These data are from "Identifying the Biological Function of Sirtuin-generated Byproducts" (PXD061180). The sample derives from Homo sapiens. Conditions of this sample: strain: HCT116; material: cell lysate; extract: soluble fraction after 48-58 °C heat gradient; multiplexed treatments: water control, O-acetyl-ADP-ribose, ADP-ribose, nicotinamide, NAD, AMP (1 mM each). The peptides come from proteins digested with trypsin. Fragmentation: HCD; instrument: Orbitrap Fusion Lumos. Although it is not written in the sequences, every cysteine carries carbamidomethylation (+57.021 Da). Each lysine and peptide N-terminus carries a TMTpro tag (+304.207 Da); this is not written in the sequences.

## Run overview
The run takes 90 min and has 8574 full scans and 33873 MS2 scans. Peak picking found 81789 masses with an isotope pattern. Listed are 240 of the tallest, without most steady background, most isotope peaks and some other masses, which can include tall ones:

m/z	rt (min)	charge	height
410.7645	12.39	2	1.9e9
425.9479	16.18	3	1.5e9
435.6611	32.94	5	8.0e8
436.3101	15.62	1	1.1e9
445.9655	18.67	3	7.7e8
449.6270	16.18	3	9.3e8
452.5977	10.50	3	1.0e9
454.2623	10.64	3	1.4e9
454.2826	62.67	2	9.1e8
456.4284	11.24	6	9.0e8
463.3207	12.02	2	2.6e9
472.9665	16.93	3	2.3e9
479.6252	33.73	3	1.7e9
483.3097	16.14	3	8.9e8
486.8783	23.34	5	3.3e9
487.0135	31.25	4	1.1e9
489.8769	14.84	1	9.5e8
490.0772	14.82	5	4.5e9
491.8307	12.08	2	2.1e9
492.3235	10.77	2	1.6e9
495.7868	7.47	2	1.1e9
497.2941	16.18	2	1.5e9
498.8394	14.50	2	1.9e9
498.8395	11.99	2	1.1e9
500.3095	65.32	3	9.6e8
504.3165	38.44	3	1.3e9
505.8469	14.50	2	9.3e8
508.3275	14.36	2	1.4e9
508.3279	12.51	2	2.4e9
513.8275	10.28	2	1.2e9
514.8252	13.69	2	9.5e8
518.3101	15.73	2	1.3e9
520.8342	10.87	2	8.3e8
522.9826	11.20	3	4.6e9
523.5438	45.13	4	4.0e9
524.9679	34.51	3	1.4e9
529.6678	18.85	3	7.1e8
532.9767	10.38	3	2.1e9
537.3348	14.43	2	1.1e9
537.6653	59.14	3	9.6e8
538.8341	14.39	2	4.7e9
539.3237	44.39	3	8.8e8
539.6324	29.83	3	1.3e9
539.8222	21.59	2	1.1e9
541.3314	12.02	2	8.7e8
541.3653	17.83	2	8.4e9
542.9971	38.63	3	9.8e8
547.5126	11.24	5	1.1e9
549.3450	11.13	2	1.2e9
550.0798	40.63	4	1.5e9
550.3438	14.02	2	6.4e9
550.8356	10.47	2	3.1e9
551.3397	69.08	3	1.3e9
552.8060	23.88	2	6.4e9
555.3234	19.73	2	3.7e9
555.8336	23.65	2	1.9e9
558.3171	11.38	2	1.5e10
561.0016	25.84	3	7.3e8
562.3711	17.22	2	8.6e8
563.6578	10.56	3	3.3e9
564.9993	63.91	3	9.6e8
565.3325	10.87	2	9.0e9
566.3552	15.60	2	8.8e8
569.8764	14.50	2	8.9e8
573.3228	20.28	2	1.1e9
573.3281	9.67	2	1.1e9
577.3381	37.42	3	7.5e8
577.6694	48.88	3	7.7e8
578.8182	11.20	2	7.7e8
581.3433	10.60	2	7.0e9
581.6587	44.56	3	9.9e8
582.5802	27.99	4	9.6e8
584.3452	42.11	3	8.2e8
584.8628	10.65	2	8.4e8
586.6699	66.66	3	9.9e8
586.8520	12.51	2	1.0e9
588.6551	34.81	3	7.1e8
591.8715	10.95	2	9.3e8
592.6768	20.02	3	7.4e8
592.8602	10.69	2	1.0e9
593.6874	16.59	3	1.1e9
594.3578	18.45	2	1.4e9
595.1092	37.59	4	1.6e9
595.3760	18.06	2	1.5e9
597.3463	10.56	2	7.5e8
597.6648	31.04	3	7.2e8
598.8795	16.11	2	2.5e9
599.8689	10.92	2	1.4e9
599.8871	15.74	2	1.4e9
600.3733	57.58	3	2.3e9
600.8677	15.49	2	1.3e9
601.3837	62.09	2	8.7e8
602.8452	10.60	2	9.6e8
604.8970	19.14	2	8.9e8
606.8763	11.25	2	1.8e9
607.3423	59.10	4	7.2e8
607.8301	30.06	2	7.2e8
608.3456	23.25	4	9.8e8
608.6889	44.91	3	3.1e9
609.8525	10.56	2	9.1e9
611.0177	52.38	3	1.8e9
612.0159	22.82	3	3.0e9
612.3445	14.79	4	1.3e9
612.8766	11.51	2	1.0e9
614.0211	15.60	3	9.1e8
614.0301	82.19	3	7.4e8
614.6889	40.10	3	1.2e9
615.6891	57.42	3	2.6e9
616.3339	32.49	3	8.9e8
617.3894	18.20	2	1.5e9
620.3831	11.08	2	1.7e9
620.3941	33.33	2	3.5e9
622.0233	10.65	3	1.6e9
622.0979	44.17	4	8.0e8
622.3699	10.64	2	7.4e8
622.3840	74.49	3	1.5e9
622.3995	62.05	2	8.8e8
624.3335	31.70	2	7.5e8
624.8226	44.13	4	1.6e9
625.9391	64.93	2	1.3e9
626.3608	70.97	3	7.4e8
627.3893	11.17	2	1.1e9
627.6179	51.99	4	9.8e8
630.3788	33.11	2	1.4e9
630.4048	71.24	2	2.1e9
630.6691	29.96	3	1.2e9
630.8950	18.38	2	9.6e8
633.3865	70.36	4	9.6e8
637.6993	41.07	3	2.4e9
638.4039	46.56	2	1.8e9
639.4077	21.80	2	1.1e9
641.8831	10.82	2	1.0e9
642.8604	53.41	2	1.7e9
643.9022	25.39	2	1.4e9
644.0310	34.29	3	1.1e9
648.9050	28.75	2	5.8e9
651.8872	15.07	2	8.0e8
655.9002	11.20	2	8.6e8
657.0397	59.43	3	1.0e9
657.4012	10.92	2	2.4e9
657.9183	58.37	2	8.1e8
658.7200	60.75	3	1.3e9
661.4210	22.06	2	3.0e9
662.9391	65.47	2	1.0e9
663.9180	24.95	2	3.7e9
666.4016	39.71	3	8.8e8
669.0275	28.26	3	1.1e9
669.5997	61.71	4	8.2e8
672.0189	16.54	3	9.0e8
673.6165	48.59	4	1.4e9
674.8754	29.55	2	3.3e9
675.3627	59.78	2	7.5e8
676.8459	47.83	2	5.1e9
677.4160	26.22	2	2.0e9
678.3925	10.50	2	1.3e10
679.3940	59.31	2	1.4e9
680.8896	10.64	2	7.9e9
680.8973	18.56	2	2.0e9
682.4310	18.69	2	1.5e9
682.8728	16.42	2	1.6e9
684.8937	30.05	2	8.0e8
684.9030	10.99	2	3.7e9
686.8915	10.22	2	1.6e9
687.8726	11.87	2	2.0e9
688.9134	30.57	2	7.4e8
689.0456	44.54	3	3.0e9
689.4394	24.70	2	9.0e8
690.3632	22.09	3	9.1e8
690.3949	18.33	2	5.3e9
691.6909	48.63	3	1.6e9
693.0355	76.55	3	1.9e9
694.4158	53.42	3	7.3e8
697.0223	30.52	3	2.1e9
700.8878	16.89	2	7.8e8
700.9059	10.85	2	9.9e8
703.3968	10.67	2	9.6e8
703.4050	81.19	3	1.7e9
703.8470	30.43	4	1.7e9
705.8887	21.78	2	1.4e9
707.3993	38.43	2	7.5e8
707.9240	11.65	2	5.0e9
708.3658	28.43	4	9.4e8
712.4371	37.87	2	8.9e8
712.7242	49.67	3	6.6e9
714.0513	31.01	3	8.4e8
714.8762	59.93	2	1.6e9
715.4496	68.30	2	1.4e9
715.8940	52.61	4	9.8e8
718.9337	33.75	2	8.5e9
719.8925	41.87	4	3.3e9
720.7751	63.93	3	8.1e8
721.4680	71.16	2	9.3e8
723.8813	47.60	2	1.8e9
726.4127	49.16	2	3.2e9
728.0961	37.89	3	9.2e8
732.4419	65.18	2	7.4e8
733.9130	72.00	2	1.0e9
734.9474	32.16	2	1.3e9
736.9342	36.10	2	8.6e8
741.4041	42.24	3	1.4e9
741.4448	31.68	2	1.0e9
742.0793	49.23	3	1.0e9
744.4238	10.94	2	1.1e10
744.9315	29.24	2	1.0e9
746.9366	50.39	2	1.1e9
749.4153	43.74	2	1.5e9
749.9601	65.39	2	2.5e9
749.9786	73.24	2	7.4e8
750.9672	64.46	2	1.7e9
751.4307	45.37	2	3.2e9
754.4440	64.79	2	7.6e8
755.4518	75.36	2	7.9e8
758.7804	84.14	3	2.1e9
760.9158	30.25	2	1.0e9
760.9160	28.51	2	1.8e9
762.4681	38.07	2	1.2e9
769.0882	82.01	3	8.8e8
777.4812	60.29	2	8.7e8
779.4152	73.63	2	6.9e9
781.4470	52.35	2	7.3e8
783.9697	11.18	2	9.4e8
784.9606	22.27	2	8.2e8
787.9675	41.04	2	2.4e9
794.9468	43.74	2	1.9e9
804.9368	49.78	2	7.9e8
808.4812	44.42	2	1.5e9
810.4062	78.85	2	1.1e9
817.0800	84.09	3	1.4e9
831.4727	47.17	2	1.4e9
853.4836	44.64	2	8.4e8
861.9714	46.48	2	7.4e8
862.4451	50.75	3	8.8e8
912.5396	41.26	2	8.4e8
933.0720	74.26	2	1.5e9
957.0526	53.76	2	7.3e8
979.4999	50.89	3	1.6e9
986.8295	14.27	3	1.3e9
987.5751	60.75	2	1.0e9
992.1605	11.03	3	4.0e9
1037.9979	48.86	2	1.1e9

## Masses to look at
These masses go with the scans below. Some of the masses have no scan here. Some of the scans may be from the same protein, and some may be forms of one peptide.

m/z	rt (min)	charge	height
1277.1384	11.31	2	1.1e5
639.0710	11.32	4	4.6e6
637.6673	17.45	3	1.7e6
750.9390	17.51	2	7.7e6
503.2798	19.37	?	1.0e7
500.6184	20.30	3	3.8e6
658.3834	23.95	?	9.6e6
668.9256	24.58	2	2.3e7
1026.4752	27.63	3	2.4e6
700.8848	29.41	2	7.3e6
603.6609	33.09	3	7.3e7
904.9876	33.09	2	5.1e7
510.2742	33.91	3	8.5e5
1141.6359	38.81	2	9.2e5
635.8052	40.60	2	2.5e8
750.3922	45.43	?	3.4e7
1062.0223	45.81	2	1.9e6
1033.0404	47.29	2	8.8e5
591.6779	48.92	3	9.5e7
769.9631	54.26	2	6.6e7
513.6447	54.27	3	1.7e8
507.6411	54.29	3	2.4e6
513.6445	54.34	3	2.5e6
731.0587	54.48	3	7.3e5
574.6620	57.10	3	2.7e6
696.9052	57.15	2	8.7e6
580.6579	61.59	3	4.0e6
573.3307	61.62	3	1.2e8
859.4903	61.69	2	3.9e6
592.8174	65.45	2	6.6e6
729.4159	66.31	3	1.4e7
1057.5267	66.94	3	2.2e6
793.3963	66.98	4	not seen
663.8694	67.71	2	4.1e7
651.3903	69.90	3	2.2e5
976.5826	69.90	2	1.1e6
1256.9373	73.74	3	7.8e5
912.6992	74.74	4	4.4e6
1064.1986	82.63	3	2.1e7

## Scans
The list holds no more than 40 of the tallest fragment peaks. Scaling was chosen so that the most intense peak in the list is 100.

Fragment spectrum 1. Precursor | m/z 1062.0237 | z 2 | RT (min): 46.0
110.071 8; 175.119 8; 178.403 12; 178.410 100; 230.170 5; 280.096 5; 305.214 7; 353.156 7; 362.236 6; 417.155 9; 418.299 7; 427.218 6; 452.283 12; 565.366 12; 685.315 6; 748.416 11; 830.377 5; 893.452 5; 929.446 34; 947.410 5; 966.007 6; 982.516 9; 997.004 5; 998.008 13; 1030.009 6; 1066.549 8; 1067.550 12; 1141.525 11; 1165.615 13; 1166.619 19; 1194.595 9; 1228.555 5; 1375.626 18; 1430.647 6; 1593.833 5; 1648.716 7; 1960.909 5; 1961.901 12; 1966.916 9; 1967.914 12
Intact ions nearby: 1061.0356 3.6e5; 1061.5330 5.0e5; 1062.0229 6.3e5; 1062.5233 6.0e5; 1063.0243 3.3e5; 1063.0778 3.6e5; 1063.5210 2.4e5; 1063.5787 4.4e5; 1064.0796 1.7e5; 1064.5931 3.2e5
First choice: GLGTDFSPDVGYNGYTR [secure]
Protein: Presequence protease, mitochondrial (PITRM1, Q5JRX3)
What each peak is: 175.12 is y1, 305.21 is cleaved tag, 362.24 is b1, 748.42 is b5, 830.38 is y7, 929.45 is y8, 982.52 is b7, 1141.53 is y10, 1194.60 is b9, 1228.56 is y11, 1375.63 is y12, 1648.72 is y15

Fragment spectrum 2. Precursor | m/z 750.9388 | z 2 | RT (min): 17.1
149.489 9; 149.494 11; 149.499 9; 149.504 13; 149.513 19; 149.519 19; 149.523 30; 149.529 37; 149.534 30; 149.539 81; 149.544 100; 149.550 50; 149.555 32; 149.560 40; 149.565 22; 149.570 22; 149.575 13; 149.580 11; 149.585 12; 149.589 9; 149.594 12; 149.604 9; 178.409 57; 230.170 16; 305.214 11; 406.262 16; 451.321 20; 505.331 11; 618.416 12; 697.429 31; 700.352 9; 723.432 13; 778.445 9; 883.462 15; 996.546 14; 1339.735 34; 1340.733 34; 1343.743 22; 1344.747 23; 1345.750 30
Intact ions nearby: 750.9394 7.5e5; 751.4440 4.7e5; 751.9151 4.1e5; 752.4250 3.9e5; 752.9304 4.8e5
First choice: TVLCGSQK [favoured]
Protein: Presequence protease, mitochondrial (PITRM1, Q5JRX3), if the peptide is right
What each peak is: 305.21 is cleaved tag, 406.26 is b1, 451.32 is y1, 505.33 is b2, 618.42 is b3, 723.43 is y4, 778.45 is b4, 883.46 is y5, 996.55 is y6

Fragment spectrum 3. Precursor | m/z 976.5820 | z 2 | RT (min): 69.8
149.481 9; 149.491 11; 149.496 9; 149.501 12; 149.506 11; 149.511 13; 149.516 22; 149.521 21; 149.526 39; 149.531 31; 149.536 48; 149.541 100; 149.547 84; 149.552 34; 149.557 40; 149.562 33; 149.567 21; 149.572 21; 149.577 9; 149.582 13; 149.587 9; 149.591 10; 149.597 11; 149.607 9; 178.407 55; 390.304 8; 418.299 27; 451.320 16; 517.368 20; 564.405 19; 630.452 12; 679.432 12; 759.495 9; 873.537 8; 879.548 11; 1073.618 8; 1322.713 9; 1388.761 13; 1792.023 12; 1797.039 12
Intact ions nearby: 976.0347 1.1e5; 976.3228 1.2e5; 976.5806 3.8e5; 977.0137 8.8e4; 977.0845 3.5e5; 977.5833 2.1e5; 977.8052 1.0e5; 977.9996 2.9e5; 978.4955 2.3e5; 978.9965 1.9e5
First choice: IVIENAESIDLK [secure]
Protein: Ral GTPase-activating protein subunit alpha-1 (RALGAPA1, Q6GYQ0)
What each peak is: 390.30 is a1, 418.30 is b1, 451.32 is y1, 517.37 is b2, 564.41 is y2, 630.45 is b3, 679.43 is y3, 759.50 is b4, 873.54 is b5, 879.55 is y5, 1073.62 is b7, 1322.71 is y9, 1388.76 is b10

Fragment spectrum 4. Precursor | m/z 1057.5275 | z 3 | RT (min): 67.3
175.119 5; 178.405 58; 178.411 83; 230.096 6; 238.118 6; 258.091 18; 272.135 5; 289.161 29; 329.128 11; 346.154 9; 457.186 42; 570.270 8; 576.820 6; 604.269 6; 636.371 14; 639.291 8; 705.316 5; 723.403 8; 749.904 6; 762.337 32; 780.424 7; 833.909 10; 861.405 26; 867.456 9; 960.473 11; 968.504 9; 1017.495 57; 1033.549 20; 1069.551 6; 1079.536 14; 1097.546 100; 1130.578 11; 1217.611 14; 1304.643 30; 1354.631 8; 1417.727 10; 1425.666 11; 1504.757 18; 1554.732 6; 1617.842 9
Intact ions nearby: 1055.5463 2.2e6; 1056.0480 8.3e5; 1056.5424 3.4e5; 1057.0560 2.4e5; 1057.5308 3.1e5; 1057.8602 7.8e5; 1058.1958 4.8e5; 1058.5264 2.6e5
First choice: M(ox)ALSGSTEPCAQLSISSIGVVGTAEDNR [secure]
Protein: D-dopachrome decarboxylase (DDT, P30046) (or a close relative)
What each peak is: 175.12 is y1, 230.10 is int. PC-CO, 258.09 is int. PC, 272.14 is y2-NH3, 289.16 is y2, 329.13 is int. PCA, 457.19 is int. PCAQ, 570.27 is int. PCAQL, 604.27 is y5, 636.37 is b3, 705.32 is y6, 723.40 is b4, 762.34 is y7, 780.42 is b5, 861.41 is y8, 867.46 is b6, 960.47 is y9, 968.50 is b7, 1017.50 is y10, 1033.55 is b8-CH4SO, 1069.55 is a8, 1079.54 is b8-H2O, 1097.55 is b8, 1130.58 is y11, 1217.61 is y12, 1304.64 is y13, 1354.63 is b10, 1417.73 is y14, 1425.67 is b11, 1504.76 is y15, 1617.84 is y16

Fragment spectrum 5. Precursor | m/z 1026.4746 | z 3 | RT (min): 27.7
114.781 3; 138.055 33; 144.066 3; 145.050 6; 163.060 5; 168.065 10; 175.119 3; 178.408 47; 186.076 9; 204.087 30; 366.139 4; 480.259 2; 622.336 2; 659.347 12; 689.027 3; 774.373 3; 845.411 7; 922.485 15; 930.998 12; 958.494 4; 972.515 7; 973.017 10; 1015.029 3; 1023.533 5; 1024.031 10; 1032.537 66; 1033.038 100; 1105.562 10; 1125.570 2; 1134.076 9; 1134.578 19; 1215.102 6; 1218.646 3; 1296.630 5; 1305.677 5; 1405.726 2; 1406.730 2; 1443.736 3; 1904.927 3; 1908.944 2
First choice: NHSIFLADINQER, glycosylated (about 1216 Da of glycan, composition uncertain) [probable]
Protein: Palmitoyl-protein thioesterase 1 (PPT1, P50897)
What each peak is: 138.06 is ox HexNAc fragment, 144.07 is ox HexNAc fragment, 168.07 is ox HexNAc-2H2O, 175.12 is y1, 186.08 is ox HexNAc-H2O, 204.09 is ox HexNAc, 366.14 is ox HexHexNAc, 659.35 is y5, 774.37 is y6, 845.41 is y7, 931.00 is Y0++, 958.49 is y8, 1032.54 is Y1++, 1033.04 is Y1++ isotope, 1105.56 is y9, 1134.08 is Y2++, 1134.58 is Y2++ isotope, 1215.10 is Y3++, 1218.65 is y10, 1305.68 is y11

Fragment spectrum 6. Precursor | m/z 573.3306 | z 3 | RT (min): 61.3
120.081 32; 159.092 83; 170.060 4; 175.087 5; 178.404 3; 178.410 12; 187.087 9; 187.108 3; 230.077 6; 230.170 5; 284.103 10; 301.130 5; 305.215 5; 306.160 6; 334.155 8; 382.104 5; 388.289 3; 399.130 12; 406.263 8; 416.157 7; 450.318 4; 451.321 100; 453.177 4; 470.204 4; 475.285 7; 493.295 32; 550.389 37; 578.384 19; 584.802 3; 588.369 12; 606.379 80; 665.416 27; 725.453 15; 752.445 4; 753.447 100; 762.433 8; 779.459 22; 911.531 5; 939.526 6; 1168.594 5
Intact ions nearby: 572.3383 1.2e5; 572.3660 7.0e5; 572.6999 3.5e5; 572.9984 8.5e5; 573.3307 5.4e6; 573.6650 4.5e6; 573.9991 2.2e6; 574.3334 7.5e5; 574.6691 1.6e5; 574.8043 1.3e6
First choice: TSIFWNDVK [secure]
Protein: Eukaryotic translation initiation factor 3 subunit B (EIF3B, P55884)
What each peak is: 120.08 is F immonium, 159.09 is W immonium, 230.08 is int. ND, 301.13 is int. WN, 305.22 is cleaved tag, 306.16 is int. FW-CO, 334.16 is int. FW, 406.26 is b1, 416.16 is int. WND, 451.32 is y1, 475.29 is b2-H2O, 493.30 is b2, 550.39 is y2, 578.38 is a3, 588.37 is b3-H2O, 606.38 is b3, 665.42 is y3, 725.45 is a4, 753.45 is b4, 762.43 is y4-NH3, 779.46 is y4, 911.53 is a5, 939.53 is b5, 1168.59 is b7

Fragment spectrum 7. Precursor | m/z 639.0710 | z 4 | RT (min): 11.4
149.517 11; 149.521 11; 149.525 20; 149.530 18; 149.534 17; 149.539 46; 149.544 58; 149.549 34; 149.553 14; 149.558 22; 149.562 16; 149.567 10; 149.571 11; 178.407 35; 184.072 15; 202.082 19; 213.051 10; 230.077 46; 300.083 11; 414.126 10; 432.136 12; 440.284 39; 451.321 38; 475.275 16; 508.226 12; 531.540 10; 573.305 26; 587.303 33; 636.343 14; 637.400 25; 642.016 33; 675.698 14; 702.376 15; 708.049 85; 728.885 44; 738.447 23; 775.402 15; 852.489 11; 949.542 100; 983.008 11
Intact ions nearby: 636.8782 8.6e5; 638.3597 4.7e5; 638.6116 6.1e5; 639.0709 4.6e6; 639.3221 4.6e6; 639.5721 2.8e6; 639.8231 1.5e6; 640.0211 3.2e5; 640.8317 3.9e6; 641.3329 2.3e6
First choice: NDSDPTYGQQGHPNTWK [probable]
Protein: Lipoma-preferred partner (LPP, Q93052)
What each peak is: 451.32 is y1, 475.28 is y5++, 636.34 is y8++, 637.40 is y2, 728.89 is y10++, 738.45 is y3, 852.49 is y4, 949.54 is y5

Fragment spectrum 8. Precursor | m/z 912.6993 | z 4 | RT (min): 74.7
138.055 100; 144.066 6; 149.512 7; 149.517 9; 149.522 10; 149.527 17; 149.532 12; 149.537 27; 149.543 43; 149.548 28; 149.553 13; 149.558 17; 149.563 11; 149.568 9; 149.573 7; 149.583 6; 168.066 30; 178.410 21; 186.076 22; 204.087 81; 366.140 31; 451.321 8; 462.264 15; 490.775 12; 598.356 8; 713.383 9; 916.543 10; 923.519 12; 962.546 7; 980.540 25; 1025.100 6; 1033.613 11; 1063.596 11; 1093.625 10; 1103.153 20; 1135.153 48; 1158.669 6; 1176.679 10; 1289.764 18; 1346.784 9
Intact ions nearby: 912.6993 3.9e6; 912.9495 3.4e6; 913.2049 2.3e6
First choice: LNN(HexNAc3Hex6)ITIIGPLDM(ox)K [probable]
Protein: Transmembrane protein 106B (TMEM106B, Q9NUM4)
What each peak is: 138.06 is ox HexNAc fragment, 144.07 is ox HexNAc fragment, 168.07 is ox HexNAc-2H2O, 186.08 is ox HexNAc-H2O, 204.09 is ox HexNAc, 366.14 is ox HexHexNAc, 451.32 is y1, 462.26 is y5++, 490.78 is y6++, 598.36 is y2, 713.38 is y3, 916.54 is y6-CH4SO, 923.52 is y5, 980.54 is y6, 1033.61 is Y0++, 1093.63 is y7, 1135.15 is Y1++

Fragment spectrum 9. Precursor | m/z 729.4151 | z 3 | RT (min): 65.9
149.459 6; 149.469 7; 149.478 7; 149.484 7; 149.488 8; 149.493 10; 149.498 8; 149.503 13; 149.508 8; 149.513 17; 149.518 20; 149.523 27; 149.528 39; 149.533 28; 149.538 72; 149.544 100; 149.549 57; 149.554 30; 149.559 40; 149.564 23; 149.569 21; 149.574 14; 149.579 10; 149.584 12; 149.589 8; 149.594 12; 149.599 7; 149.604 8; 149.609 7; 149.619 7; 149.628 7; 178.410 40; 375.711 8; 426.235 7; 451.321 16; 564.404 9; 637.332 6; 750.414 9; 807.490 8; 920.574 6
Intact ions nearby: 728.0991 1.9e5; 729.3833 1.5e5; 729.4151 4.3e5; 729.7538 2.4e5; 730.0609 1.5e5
First choice: M(ox)ANITSSQILDQLK [probable]
Protein: Ubiquitin-associated protein 2 (UBAP2, Q5T6F2)
What each peak is: 451.32 is y1, 564.40 is y2, 637.33 is b3, 750.41 is b4, 807.49 is y4, 920.57 is y5

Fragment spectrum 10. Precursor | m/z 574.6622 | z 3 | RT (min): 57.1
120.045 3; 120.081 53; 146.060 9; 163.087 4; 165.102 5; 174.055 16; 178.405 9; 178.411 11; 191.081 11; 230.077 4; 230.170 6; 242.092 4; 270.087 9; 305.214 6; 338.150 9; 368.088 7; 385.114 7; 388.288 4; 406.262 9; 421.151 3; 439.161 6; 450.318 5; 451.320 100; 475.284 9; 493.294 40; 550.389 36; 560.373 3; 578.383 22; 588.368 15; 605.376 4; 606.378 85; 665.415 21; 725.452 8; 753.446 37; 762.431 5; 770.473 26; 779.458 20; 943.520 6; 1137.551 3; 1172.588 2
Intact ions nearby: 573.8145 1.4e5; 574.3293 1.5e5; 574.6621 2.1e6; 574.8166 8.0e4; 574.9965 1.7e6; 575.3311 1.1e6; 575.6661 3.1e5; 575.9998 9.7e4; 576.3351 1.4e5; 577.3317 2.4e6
Compared with scan 6, the neutral mass is about 3.99 Da heavier. Shared peaks include scan 6's b1, b2, b3, b4, y1, y2, y3 and y4. Moved by the same mass: that scan's b5 to 943.52, b7 to 1172.59.
First choice: TSIFW(kyn)NDVK [probable]
Protein: Eukaryotic translation initiation factor 3 subunit B (EIF3B, P55884)
What each peak is: 120.08 is F immonium, 230.08 is int. ND, 305.21 is cleaved tag, 338.15 is int. FW(kyn), 406.26 is b1, 451.32 is y1, 475.28 is b2-H2O, 493.29 is b2, 550.39 is y2, 578.38 is a3, 588.37 is b3-H2O, 606.38 is b3, 665.42 is y3, 725.45 is a4, 753.45 is b4, 762.43 is y4-NH3, 779.46 is y4, 943.52 is b5, 1172.59 is b7

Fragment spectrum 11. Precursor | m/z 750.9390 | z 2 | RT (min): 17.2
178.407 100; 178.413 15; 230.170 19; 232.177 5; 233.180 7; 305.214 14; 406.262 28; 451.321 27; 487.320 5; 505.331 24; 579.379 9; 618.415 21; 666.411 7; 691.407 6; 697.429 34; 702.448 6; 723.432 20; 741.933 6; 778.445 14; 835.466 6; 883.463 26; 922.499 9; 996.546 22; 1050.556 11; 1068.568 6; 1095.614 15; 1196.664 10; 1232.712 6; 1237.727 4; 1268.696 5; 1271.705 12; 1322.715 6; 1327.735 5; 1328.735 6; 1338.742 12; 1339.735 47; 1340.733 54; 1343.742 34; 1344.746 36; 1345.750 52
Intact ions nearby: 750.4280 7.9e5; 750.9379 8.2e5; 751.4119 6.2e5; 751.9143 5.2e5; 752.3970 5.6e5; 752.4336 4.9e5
First choice: TVLCGSQK [secure]
Protein: Presequence protease, mitochondrial (PITRM1, Q5JRX3)
What each peak is: 305.21 is cleaved tag, 406.26 is b1, 451.32 is y1, 487.32 is b2-H2O, 505.33 is b2, 579.38 is y2, 618.42 is b3, 666.41 is y3, 723.43 is y4, 741.93 is p-H2O++, 778.45 is b4, 835.47 is b5, 883.46 is y5, 922.50 is b6, 996.55 is y6, 1050.56 is b7, 1095.61 is y7

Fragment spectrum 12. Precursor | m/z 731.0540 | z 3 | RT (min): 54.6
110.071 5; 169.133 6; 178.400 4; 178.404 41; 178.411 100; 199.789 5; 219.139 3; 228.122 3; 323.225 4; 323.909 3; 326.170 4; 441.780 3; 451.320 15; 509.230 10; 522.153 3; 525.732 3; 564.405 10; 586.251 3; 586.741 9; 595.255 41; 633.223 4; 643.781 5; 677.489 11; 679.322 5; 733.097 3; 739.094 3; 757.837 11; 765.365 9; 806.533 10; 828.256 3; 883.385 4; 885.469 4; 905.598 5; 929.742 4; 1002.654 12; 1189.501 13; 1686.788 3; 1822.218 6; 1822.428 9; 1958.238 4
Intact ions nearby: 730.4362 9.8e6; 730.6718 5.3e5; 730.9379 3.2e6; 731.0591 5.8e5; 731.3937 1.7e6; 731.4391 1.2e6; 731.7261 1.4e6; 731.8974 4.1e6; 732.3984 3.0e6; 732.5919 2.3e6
First choice: CWNHDGDPVELLK [secure]
Protein: Presequence protease, mitochondrial (PITRM1, Q5JRX3)
What each peak is: 110.07 is H immonium, 326.17 is int. PVE, 451.32 is y1, 509.23 is b5++, 564.41 is y2, 586.25 is b7-H2O++, 586.74 is b7-NH3++, 595.26 is b7++, 643.78 is b8++, 677.49 is y3, 757.84 is b10++, 765.37 is b3, 806.53 is y4, 905.60 is y5, 1002.65 is y6, 1189.50 is b7

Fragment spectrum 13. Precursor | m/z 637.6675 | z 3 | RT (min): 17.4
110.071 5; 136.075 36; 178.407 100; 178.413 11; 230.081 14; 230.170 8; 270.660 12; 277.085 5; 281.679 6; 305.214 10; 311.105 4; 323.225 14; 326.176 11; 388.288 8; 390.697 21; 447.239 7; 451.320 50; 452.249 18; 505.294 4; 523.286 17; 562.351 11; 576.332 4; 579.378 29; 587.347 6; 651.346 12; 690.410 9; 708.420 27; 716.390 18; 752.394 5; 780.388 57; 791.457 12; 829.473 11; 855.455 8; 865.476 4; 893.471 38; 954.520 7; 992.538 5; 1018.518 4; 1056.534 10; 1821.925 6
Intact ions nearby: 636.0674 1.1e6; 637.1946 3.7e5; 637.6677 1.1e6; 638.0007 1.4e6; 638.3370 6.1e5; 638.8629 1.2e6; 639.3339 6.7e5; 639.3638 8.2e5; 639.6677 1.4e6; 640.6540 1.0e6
First choice: M(ox)AQELYM(ox)EQK [secure]
Protein: Eukaryotic translation initiation factor 3 subunit B (EIF3B, P55884)
What each peak is: 136.08 is Y immonium, 277.09 is int. M(ox)E, 281.68 is y2-NH3++, 305.21 is cleaved tag, 311.11 is int. YM(ox), 451.32 is y1, 452.25 is b1, 523.29 is b2, 562.35 is y2-NH3, 579.38 is y2, 587.35 is b3-CH4SO, 651.35 is b3, 690.41 is y3-H2O, 708.42 is y3, 716.39 is b4-CH4SO, 752.39 is a4, 780.39 is b4, 791.46 is y4-CH4SO, 829.47 is b5-CH4SO, 855.46 is y4, 865.48 is a5, 893.47 is b5, 954.52 is y5-CH4SO, 992.54 is b6-CH4SO, 1018.52 is y5, 1056.53 is b6

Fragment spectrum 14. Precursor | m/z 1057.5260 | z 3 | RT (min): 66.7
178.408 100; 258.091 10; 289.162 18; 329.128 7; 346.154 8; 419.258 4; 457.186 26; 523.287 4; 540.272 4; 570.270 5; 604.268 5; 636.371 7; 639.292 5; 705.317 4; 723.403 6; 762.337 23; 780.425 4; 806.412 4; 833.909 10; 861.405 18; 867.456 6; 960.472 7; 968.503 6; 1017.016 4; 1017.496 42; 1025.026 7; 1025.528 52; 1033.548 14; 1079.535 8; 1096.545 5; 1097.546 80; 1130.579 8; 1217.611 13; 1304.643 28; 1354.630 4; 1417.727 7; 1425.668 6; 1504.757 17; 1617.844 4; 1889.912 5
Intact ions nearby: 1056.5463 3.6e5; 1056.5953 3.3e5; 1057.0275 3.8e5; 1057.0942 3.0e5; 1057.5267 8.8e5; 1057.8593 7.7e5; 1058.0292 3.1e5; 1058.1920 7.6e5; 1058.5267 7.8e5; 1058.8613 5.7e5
The same precursor as scan 4. Recurring here: scan 4's y9, y10, y11, y12, y13, y14, y15 and y16.
First choice: M(ox)ALSGSTEPCAQLSISSIGVVGTAEDNR [secure]
Protein: D-dopachrome decarboxylase (DDT, P30046) (or a close relative)
What each peak is: 258.09 is int. PC, 289.16 is y2, 329.13 is int. PCA, 457.19 is int. PCAQ, 523.29 is b2, 570.27 is int. PCAQL, 604.27 is y5, 636.37 is b3, 705.32 is y6, 723.40 is b4, 762.34 is y7, 780.43 is b5, 861.41 is y8, 867.46 is b6, 960.47 is y9, 968.50 is b7, 1017.50 is y10, 1033.55 is b8-CH4SO, 1079.54 is b8-H2O, 1097.55 is b8, 1130.58 is y11, 1217.61 is y12, 1304.64 is y13, 1354.63 is b10, 1417.73 is y14, 1425.67 is b11, 1504.76 is y15, 1617.84 is y16

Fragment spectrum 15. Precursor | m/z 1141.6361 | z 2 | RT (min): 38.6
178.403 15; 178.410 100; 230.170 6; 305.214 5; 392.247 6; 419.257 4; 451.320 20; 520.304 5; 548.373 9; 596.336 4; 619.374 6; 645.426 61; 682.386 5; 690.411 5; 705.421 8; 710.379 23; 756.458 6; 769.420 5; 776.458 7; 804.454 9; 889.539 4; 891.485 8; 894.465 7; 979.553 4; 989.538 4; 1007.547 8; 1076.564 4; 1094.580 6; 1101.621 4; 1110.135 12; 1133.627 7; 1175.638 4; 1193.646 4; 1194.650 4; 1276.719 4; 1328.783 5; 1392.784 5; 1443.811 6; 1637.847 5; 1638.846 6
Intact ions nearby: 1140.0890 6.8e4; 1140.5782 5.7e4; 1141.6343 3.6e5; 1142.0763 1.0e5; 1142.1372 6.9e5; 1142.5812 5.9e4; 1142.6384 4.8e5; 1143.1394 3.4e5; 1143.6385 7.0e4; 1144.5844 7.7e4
First choice: SFGNPSISVSTQQPPK [secure]
Protein: Lipoma-preferred partner (LPP, Q93052)
What each peak is: 305.21 is cleaved tag, 392.25 is b1, 451.32 is y1, 548.37 is y2, 596.34 is b3, 645.43 is y3, 682.39 is a4, 710.38 is b4, 756.46 is y4-NH3, 894.47 is b6, 979.55 is a7, 989.54 is b7-H2O, 1007.55 is b7, 1076.56 is b8-H2O, 1094.58 is b8, 1175.64 is b9-H2O, 1193.65 is b9, 1194.65 is b9 isotope, 1637.85 is b13, 1638.85 is b13 isotope

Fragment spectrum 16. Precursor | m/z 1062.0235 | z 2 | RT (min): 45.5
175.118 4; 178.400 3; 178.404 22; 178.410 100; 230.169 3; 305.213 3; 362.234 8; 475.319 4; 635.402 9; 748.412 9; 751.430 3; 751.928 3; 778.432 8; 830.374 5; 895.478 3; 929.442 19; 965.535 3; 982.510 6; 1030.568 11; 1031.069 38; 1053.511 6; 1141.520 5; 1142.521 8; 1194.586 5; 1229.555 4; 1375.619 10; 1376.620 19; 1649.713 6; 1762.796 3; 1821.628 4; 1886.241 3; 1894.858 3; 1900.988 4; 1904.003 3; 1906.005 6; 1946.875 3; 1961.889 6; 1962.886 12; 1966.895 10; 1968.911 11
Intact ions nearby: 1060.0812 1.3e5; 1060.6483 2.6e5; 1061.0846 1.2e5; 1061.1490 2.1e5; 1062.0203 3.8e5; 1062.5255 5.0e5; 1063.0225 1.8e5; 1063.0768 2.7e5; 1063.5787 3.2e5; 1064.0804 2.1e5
Same precursor as scan 1. Shared peaks include that scan's b5, b7, b9, y1, y7, y8, y10 and y12.
First choice: GLGTDFSPDVGYNGYTR [secure]
Protein: Presequence protease, mitochondrial (PITRM1, Q5JRX3)
What each peak is: 175.12 is y1, 305.21 is cleaved tag, 362.23 is b1, 475.32 is b2, 748.41 is b5, 830.37 is y7, 895.48 is b6, 929.44 is y8, 982.51 is b7, 1053.51 is p-NH3++, 1141.52 is y10, 1194.59 is b9, 1375.62 is y12

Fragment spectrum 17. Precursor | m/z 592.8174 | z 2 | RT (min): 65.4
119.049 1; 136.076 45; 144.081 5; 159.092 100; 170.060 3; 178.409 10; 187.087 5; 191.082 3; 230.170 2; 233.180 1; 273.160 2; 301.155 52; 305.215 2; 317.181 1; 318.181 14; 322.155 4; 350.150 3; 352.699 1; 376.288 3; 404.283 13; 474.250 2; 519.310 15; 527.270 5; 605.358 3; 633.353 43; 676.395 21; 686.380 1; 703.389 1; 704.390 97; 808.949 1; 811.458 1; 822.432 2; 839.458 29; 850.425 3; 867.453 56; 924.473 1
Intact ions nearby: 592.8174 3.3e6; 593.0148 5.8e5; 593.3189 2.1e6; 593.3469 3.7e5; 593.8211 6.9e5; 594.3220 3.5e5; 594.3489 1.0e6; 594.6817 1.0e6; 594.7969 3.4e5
First choice: VDNAYWL [secure]
Protein: Eukaryotic translation initiation factor 3 subunit B (EIF3B, P55884)
What each peak is: 136.08 is Y immonium, 159.09 is W immonium, 305.22 is cleaved tag, 318.18 is y2, 322.16 is int. YW-CO, 350.15 is int. YW, 376.29 is a1, 404.28 is b1, 519.31 is b2, 605.36 is a3, 633.35 is b3, 676.40 is a4, 686.38 is b4-H2O, 704.39 is b4, 839.46 is a5, 850.43 is b5-NH3, 867.45 is b5

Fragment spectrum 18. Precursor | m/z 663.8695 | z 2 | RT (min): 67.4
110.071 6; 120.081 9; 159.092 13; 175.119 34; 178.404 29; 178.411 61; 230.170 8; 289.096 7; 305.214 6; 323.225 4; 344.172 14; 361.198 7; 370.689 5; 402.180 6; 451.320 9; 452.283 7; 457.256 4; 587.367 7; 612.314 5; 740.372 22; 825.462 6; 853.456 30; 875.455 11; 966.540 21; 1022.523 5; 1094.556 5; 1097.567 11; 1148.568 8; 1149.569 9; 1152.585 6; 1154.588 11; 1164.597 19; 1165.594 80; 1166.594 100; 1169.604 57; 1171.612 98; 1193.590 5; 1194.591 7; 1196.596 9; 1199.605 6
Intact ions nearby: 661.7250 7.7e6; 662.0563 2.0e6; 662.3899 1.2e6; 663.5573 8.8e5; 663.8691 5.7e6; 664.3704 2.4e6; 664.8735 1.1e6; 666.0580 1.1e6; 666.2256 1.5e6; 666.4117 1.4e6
First choice: FCQLLWR [secure]
Protein: Eukaryotic translation initiation factor 3 subunit B (EIF3B, P55884)
What each peak is: 120.08 is F immonium, 159.09 is W immonium, 175.12 is y1, 305.21 is cleaved tag, 344.17 is y2-NH3, 361.20 is y2, 402.18 is int. CQL, 452.28 is b1, 457.26 is y3-NH3, 587.37 is y4, 612.31 is b2, 740.37 is b3, 825.46 is a4, 853.46 is b4, 875.46 is y6, 966.54 is b5

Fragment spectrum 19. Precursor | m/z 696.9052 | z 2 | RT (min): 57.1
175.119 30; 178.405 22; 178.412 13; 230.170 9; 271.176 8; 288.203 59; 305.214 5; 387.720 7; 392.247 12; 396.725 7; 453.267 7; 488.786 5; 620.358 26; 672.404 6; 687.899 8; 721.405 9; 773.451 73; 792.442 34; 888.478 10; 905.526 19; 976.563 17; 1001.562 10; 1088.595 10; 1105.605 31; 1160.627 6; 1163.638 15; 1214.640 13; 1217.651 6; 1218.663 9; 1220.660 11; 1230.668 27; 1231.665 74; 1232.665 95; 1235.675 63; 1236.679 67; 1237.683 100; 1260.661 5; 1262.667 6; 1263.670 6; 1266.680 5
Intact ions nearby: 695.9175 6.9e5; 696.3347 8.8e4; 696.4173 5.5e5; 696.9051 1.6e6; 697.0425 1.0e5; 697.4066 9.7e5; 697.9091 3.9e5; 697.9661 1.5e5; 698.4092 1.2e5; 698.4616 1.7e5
First choice: not identified

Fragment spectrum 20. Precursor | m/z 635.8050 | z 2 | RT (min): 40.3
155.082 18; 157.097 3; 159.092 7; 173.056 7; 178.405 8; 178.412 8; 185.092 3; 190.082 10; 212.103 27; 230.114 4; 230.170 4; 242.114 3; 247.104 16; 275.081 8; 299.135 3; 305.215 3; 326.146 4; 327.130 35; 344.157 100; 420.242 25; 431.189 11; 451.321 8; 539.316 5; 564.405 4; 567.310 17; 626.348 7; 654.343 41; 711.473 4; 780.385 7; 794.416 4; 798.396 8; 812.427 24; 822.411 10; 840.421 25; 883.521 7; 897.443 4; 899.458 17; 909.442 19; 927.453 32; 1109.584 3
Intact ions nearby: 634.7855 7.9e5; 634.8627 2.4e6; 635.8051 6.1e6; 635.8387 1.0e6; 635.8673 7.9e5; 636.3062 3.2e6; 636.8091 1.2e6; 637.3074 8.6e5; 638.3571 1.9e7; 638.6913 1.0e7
First choice: DFSWSPGGN [secure]
Protein: Eukaryotic translation initiation factor 3 subunit B (EIF3B, P55884)
What each peak is: 155.08 is int. PG, 157.10 is int. SP-CO, 159.09 is W immonium, 173.06 is y2-NH3, 185.09 is int. SP, 190.08 is y2, 212.10 is int. PGG, 242.11 is int. SPG, 247.10 is y3, 299.14 is int. SPGG, 305.22 is cleaved tag, 326.15 is y4-H2O, 327.13 is y4-NH3, 344.16 is y4, 420.24 is b1, 431.19 is y5, 539.32 is a2, 567.31 is b2, 626.35 is a3, 654.34 is b3, 812.43 is a4, 822.41 is b4-H2O, 840.42 is b4, 899.46 is a5, 909.44 is b5-H2O, 927.45 is b5

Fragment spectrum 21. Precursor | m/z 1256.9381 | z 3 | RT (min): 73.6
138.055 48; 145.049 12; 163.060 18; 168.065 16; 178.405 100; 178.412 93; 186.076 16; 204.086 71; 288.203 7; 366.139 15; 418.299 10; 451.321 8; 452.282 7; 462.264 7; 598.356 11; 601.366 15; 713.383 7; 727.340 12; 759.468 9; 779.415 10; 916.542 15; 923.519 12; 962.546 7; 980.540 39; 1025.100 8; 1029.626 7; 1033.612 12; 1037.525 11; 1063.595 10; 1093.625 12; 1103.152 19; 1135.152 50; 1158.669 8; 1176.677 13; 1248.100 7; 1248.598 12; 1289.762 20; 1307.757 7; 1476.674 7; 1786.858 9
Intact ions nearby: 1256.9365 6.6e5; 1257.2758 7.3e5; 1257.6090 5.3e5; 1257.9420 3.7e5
First choice: LNN(HexNAc2Hex8)ITIIGPLDM(ox)K [probable]
Protein: Transmembrane protein 106B (TMEM106B, Q9NUM4)
What each peak is: 138.06 is ox HexNAc fragment, 168.07 is ox HexNAc-2H2O, 186.08 is ox HexNAc-H2O, 204.09 is ox HexNAc, 366.14 is ox HexHexNAc, 418.30 is b1, 451.32 is y1, 462.26 is y5++, 598.36 is y2, 713.38 is y3, 759.47 is b4, 916.54 is y6-CH4SO, 923.52 is y5, 980.54 is y6, 1029.63 is y7-CH4SO, 1033.61 is Y0++, 1093.63 is y7, 1135.15 is Y1++, 1307.76 is y9

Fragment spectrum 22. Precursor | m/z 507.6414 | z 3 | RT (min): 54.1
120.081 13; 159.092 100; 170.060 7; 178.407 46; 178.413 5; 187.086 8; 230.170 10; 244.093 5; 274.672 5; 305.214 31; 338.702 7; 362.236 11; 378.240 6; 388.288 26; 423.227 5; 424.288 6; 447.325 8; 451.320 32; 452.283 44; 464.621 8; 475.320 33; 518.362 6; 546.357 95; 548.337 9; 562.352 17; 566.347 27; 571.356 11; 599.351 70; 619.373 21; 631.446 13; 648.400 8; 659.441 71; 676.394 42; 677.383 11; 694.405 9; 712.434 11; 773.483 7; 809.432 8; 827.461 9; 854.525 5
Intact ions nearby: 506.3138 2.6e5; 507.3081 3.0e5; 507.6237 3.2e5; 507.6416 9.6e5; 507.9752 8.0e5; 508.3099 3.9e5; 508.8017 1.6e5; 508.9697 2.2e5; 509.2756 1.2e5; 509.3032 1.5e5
First choice: GIALWGGE(-h2o)K [probable]
Protein: Eukaryotic translation initiation factor 3 subunit B (EIF3B, P55884)
What each peak is: 159.09 is W immonium, 305.21 is cleaved tag, 338.70 is y4++, 362.24 is b1, 423.23 is y5-NH3++, 447.33 is a2, 451.32 is y1, 475.32 is b2, 518.36 is a3, 546.36 is b3, 562.35 is y2, 619.37 is y3, 631.45 is a4, 659.44 is b4, 676.39 is y4

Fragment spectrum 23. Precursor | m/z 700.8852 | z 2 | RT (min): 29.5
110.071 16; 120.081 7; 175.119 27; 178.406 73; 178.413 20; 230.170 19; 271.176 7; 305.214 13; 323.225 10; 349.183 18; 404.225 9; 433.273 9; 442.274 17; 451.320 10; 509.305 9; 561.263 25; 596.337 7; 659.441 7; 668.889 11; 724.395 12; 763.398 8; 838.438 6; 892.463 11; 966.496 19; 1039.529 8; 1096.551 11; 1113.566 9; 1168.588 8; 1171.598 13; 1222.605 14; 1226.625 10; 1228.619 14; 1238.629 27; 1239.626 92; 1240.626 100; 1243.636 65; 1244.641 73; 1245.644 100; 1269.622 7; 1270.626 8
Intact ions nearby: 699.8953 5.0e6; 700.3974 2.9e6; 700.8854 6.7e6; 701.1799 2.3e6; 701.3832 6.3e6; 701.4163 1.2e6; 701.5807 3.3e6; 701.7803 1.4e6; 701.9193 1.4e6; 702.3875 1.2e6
First choice: GFSQGGQFLR [secure]
Protein: Palmitoyl-protein thioesterase 1 (PPT1, P50897)
What each peak is: 120.08 is F immonium, 175.12 is y1, 271.18 is y2-NH3, 305.21 is cleaved tag, 509.31 is b2, 596.34 is b3, 724.40 is b4, 763.40 is b5-H2O, 838.44 is b6, 892.46 is y8, 966.50 is b7, 1039.53 is y9, 1113.57 is b8

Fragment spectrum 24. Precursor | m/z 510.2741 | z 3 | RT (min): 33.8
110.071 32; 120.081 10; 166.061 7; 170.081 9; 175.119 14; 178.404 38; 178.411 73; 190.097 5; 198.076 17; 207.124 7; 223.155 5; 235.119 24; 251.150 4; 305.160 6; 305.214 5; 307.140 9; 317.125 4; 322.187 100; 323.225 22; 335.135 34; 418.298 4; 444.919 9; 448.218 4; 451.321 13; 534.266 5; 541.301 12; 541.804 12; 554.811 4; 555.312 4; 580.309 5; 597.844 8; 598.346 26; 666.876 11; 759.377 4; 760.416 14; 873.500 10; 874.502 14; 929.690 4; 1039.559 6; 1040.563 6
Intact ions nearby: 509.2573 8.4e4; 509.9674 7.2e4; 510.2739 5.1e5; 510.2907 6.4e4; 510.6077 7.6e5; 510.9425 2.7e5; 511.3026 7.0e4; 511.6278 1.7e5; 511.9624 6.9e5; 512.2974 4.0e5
First choice: unassigned

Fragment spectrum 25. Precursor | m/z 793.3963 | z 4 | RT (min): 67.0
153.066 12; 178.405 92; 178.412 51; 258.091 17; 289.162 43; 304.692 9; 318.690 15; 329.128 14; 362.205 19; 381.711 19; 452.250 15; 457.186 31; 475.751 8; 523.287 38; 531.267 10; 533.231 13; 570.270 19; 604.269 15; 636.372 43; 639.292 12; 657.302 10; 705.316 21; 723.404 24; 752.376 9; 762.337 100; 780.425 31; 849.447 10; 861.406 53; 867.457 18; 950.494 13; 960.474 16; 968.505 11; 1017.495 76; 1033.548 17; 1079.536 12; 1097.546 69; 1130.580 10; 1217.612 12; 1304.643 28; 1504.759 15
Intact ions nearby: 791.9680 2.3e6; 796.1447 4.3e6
The same neutral mass as scan 14, in a different charge state and at about the same time. Shared peaks include scan 14's y7, y8, y9, y10, y11, y12, y13 and y15.
First choice: M(ox)ALSGSTEPCAQLSISSIGVVGTAEDNR [secure]
Protein: D-dopachrome decarboxylase (DDT, P30046) (or a close relative)
What each peak is: 258.09 is int. PC, 289.16 is y2, 329.13 is int. PCA, 452.25 is b1, 457.19 is int. PCAQ, 523.29 is b2, 533.23 is y4, 570.27 is int. PCAQL, 604.27 is y5, 636.37 is b3, 657.30 is int. PCAQLS, 705.32 is y6, 723.40 is b4, 762.34 is y7, 780.43 is b5, 849.45 is b6-H2O, 861.41 is y8, 867.46 is b6, 950.49 is b7-H2O, 960.47 is y9, 968.51 is b7, 1017.50 is y10, 1033.55 is b8-CH4SO, 1079.54 is b8-H2O, 1097.55 is b8, 1130.58 is y11, 1217.61 is y12, 1304.64 is y13, 1504.76 is y15

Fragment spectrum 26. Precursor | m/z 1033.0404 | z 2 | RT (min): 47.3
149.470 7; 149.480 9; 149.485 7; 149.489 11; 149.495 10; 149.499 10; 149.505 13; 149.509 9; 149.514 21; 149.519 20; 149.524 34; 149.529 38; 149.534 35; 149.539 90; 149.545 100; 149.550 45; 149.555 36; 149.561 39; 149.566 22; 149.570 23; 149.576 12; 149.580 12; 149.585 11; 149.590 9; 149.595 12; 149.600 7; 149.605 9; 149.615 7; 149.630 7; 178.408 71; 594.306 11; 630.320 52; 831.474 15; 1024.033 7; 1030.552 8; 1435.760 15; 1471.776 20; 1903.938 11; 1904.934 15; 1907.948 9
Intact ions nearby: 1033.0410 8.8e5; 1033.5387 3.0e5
First choice: SSDGSLGSVLLDSPSSPR [uncertain]
Protein: LIM domain-containing protein 1 (LIMD1, Q9UGP4), if the peptide is right
What each peak is: 594.31 is b3, 630.32 is y6, 1024.03 is p-H2O++, 1435.76 is b12, 1471.78 is y15

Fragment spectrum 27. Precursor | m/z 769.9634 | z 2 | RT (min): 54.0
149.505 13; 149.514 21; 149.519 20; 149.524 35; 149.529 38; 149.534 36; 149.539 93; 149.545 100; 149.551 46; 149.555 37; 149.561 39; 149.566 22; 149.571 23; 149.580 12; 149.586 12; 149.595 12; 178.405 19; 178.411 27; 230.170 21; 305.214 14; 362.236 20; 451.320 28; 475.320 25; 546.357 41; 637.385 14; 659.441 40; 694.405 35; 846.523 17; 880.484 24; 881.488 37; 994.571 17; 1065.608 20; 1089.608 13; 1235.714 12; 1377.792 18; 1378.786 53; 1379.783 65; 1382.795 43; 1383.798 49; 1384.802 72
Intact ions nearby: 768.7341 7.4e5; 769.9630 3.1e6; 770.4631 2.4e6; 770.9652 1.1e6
Against scan 22, this peptide measures about 18.01 Da heavier. The peaks in common include scan 22's b1, b2, b3, b4 and y1. Shifted by that mass: that scan's y3 to 637.39, y4 to 694.41.
First choice: GIALWGGEK [secure]
Protein: Eukaryotic translation initiation factor 3 subunit B (EIF3B, P55884)
What each peak is: 305.21 is cleaved tag, 362.24 is b1, 451.32 is y1, 475.32 is b2, 546.36 is b3, 637.39 is y3, 659.44 is b4, 694.41 is y4, 880.48 is y5

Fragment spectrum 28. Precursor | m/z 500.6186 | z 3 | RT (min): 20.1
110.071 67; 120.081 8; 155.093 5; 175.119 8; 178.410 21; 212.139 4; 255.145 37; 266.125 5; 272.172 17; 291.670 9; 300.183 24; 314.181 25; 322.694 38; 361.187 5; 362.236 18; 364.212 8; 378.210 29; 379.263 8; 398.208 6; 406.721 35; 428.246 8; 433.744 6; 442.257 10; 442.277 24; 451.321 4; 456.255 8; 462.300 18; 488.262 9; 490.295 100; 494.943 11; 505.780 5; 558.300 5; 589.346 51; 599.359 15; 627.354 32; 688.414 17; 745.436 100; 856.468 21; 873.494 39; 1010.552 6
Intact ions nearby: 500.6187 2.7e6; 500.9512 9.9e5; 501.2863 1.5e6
First choice: GQHQGVFGLPR [secure]
Protein: Palmitoyl-protein thioesterase 1 (PPT1, P50897)
What each peak is: 110.07 is H immonium, 120.08 is F immonium, 175.12 is y1, 255.15 is y2-NH3, 266.13 is int. QH, 272.17 is y2, 314.18 is b3++, 361.19 is int. GVFG, 362.24 is b1, 378.21 is b4++, 398.21 is b5-NH3++, 406.72 is b5++, 442.28 is y4, 456.26 is b6++, 462.30 is a2, 490.30 is b2, 494.94 is p-NH3+++, 505.78 is y9++, 558.30 is b8++, 589.35 is y5, 599.36 is a3, 627.35 is b3, 688.41 is y6, 745.44 is y7, 856.47 is y8-NH3, 873.49 is y8, 1010.55 is y9

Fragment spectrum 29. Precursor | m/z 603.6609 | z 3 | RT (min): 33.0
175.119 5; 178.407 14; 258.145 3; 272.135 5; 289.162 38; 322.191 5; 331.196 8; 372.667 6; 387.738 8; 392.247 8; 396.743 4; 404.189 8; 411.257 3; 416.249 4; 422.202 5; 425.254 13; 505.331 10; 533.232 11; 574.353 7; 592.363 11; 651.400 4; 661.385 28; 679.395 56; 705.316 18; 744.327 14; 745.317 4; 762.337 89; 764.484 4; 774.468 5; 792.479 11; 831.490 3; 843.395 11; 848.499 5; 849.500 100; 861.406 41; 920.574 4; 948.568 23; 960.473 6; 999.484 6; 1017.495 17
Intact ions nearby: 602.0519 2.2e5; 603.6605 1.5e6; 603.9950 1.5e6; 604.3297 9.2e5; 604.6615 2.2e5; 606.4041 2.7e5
Compared with scan 25, this peptide measures about 1361.60 Da lighter. The peaks in common include scan 25's y2, y4, y6, y7, y8, y9 and y10.
First choice: SISSIGVVGTAEDNR [secure]
Protein: D-dopachrome decarboxylase (DDT, P30046) (or a close relative)
What each peak is: 175.12 is y1, 258.15 is int. SIG, 272.14 is y2-NH3, 289.16 is y2, 372.67 is y7-H2O++, 392.25 is b1, 404.19 is y3, 422.20 is y8-H2O++, 505.33 is b2, 533.23 is y4, 574.35 is b3-H2O, 592.36 is b3, 651.40 is a4, 661.39 is b4-H2O, 679.40 is b4, 705.32 is y6, 744.33 is y7-H2O, 745.32 is y7-NH3, 762.34 is y7, 764.48 is a5, 774.47 is b5-H2O, 792.48 is b5, 831.49 is b6-H2O, 843.40 is y8-H2O, 849.50 is b6, 861.41 is y8, 920.57 is a7, 948.57 is b7, 960.47 is y9, 999.48 is y10-H2O, 1017.50 is y10

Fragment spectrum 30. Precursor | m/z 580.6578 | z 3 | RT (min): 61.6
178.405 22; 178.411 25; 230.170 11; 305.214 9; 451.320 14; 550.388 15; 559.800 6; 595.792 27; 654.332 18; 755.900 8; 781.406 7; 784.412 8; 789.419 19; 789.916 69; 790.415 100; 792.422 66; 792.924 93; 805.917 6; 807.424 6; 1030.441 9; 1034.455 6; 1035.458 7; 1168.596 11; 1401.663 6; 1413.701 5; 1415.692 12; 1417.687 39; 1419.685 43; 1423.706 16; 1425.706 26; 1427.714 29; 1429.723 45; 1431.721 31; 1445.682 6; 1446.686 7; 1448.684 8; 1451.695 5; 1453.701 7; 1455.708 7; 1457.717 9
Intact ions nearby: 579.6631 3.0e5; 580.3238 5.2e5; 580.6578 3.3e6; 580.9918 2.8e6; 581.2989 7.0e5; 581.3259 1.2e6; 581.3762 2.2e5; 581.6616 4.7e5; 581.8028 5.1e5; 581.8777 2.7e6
First choice: TSIFWNDVK + a sodium ion in place of a proton (+21.982 Da) (site open) [uncertain]
Protein: Eukaryotic translation initiation factor 3 subunit B (EIF3B, P55884), if the peptide is right
What each peak is: 305.21 is cleaved tag, 451.32 is y1, 550.39 is y2, 784.41 is y4-NH3

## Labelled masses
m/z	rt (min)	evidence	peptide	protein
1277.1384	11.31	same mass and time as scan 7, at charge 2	NDSDPTYGQQGHPNTWK	LPP
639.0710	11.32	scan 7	NDSDPTYGQQGHPNTWK	LPP
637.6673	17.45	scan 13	M(ox)AQELYM(ox)EQK	EIF3B
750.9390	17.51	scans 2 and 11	TVLCGSQK	PITRM1
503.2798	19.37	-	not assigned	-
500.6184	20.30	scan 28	GQHQGVFGLPR	PPT1
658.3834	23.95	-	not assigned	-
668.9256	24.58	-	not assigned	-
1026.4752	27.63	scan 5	NHSIFLADINQER with an N-glycan of about 1216 Da, composition not settled	PPT1
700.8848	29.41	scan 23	GFSQGGQFLR	PPT1
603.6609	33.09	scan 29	SISSIGVVGTAEDNR	DDT (or a close relative)
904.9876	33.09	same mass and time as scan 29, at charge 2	SISSIGVVGTAEDNR	DDT (or a close relative)
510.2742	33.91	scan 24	not assigned	-
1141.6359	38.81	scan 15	SFGNPSISVSTQQPPK	LPP
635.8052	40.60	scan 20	DFSWSPGGN	EIF3B
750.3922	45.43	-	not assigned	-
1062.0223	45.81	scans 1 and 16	GLGTDFSPDVGYNGYTR	PITRM1
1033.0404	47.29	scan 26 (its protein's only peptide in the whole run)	SSDGSLGSVLLDSPSSPR (uncertain)	LIMD1, if the peptide is right (rests on one peptide)
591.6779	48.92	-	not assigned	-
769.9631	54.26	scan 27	GIALWGGEK	EIF3B
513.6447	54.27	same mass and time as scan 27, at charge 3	GIALWGGEK	EIF3B
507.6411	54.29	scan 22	GIALWGGE(-h2o)K	EIF3B
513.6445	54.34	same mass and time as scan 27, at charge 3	GIALWGGEK	EIF3B
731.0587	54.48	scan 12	CWNHDGDPVELLK	PITRM1
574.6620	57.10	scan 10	TSIFW(kyn)NDVK	EIF3B
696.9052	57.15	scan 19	not assigned	-
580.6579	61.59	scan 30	TSIFWNDVK with a sodium ion in place of a proton (+21.982 Da) (unlocalised) (only a guess)	EIF3B, if the peptide is right
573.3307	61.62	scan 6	TSIFWNDVK	EIF3B
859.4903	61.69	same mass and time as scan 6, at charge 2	TSIFWNDVK	EIF3B
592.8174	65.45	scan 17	VDNAYWL	EIF3B
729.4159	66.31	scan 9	M(ox)ANITSSQILDQLK	UBAP2
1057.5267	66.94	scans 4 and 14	M(ox)ALSGSTEPCAQLSISSIGVVGTAEDNR	DDT (or a close relative)
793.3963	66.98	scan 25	M(ox)ALSGSTEPCAQLSISSIGVVGTAEDNR	DDT (or a close relative)
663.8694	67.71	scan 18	FCQLLWR	EIF3B
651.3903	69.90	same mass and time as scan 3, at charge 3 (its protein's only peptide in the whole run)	IVIENAESIDLK	RALGAPA1 (rests on one peptide)
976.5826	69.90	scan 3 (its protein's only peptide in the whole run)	IVIENAESIDLK	RALGAPA1 (rests on one peptide)
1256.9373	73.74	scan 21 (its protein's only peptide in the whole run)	LNN(HexNAc2Hex8)ITIIGPLDM(ox)K	TMEM106B (rests on one peptide)
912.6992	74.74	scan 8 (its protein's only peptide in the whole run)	LNN(HexNAc3Hex6)ITIIGPLDM(ox)K	TMEM106B (rests on one peptide)
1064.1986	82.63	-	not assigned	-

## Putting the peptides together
- Scans 1, 11, 12 and 16: 3 peptides of Presequence protease, mitochondrial (PITRM1, Q5JRX3). These scans cover residues 109-116, 369-385 and 454-466 of its 1037 residues. Scan 2 may belong here too.
- Scans 4, 14, 25 and 29: 2 peptides of D-dopachrome decarboxylase (DDT, P30046). These scans cover residues 48-75 of its 118 residues. Each could also come from a close relative.
- Scans 5, 23 and 28: 3 peptides of Palmitoyl-protein thioesterase 1 (PPT1, P50897). These scans cover residues 113-122, 141-151 and 197-209 of its 306 residues.
- Scans 6, 10, 13, 17, 18, 20, 22 and 27: 6 peptides of Eukaryotic translation initiation factor 3 subunit B (EIF3B, P55884). These scans cover residues 316-324, 356-364, 469-477, 677-683, 699-705 and 763-772 of its 814 residues. Scan 30 may belong here too.
- Scans 7 and 15: 2 peptides of Lipoma-preferred partner (LPP, Q93052). These scans cover residues 28-43 and 311-327 of its 612 residues.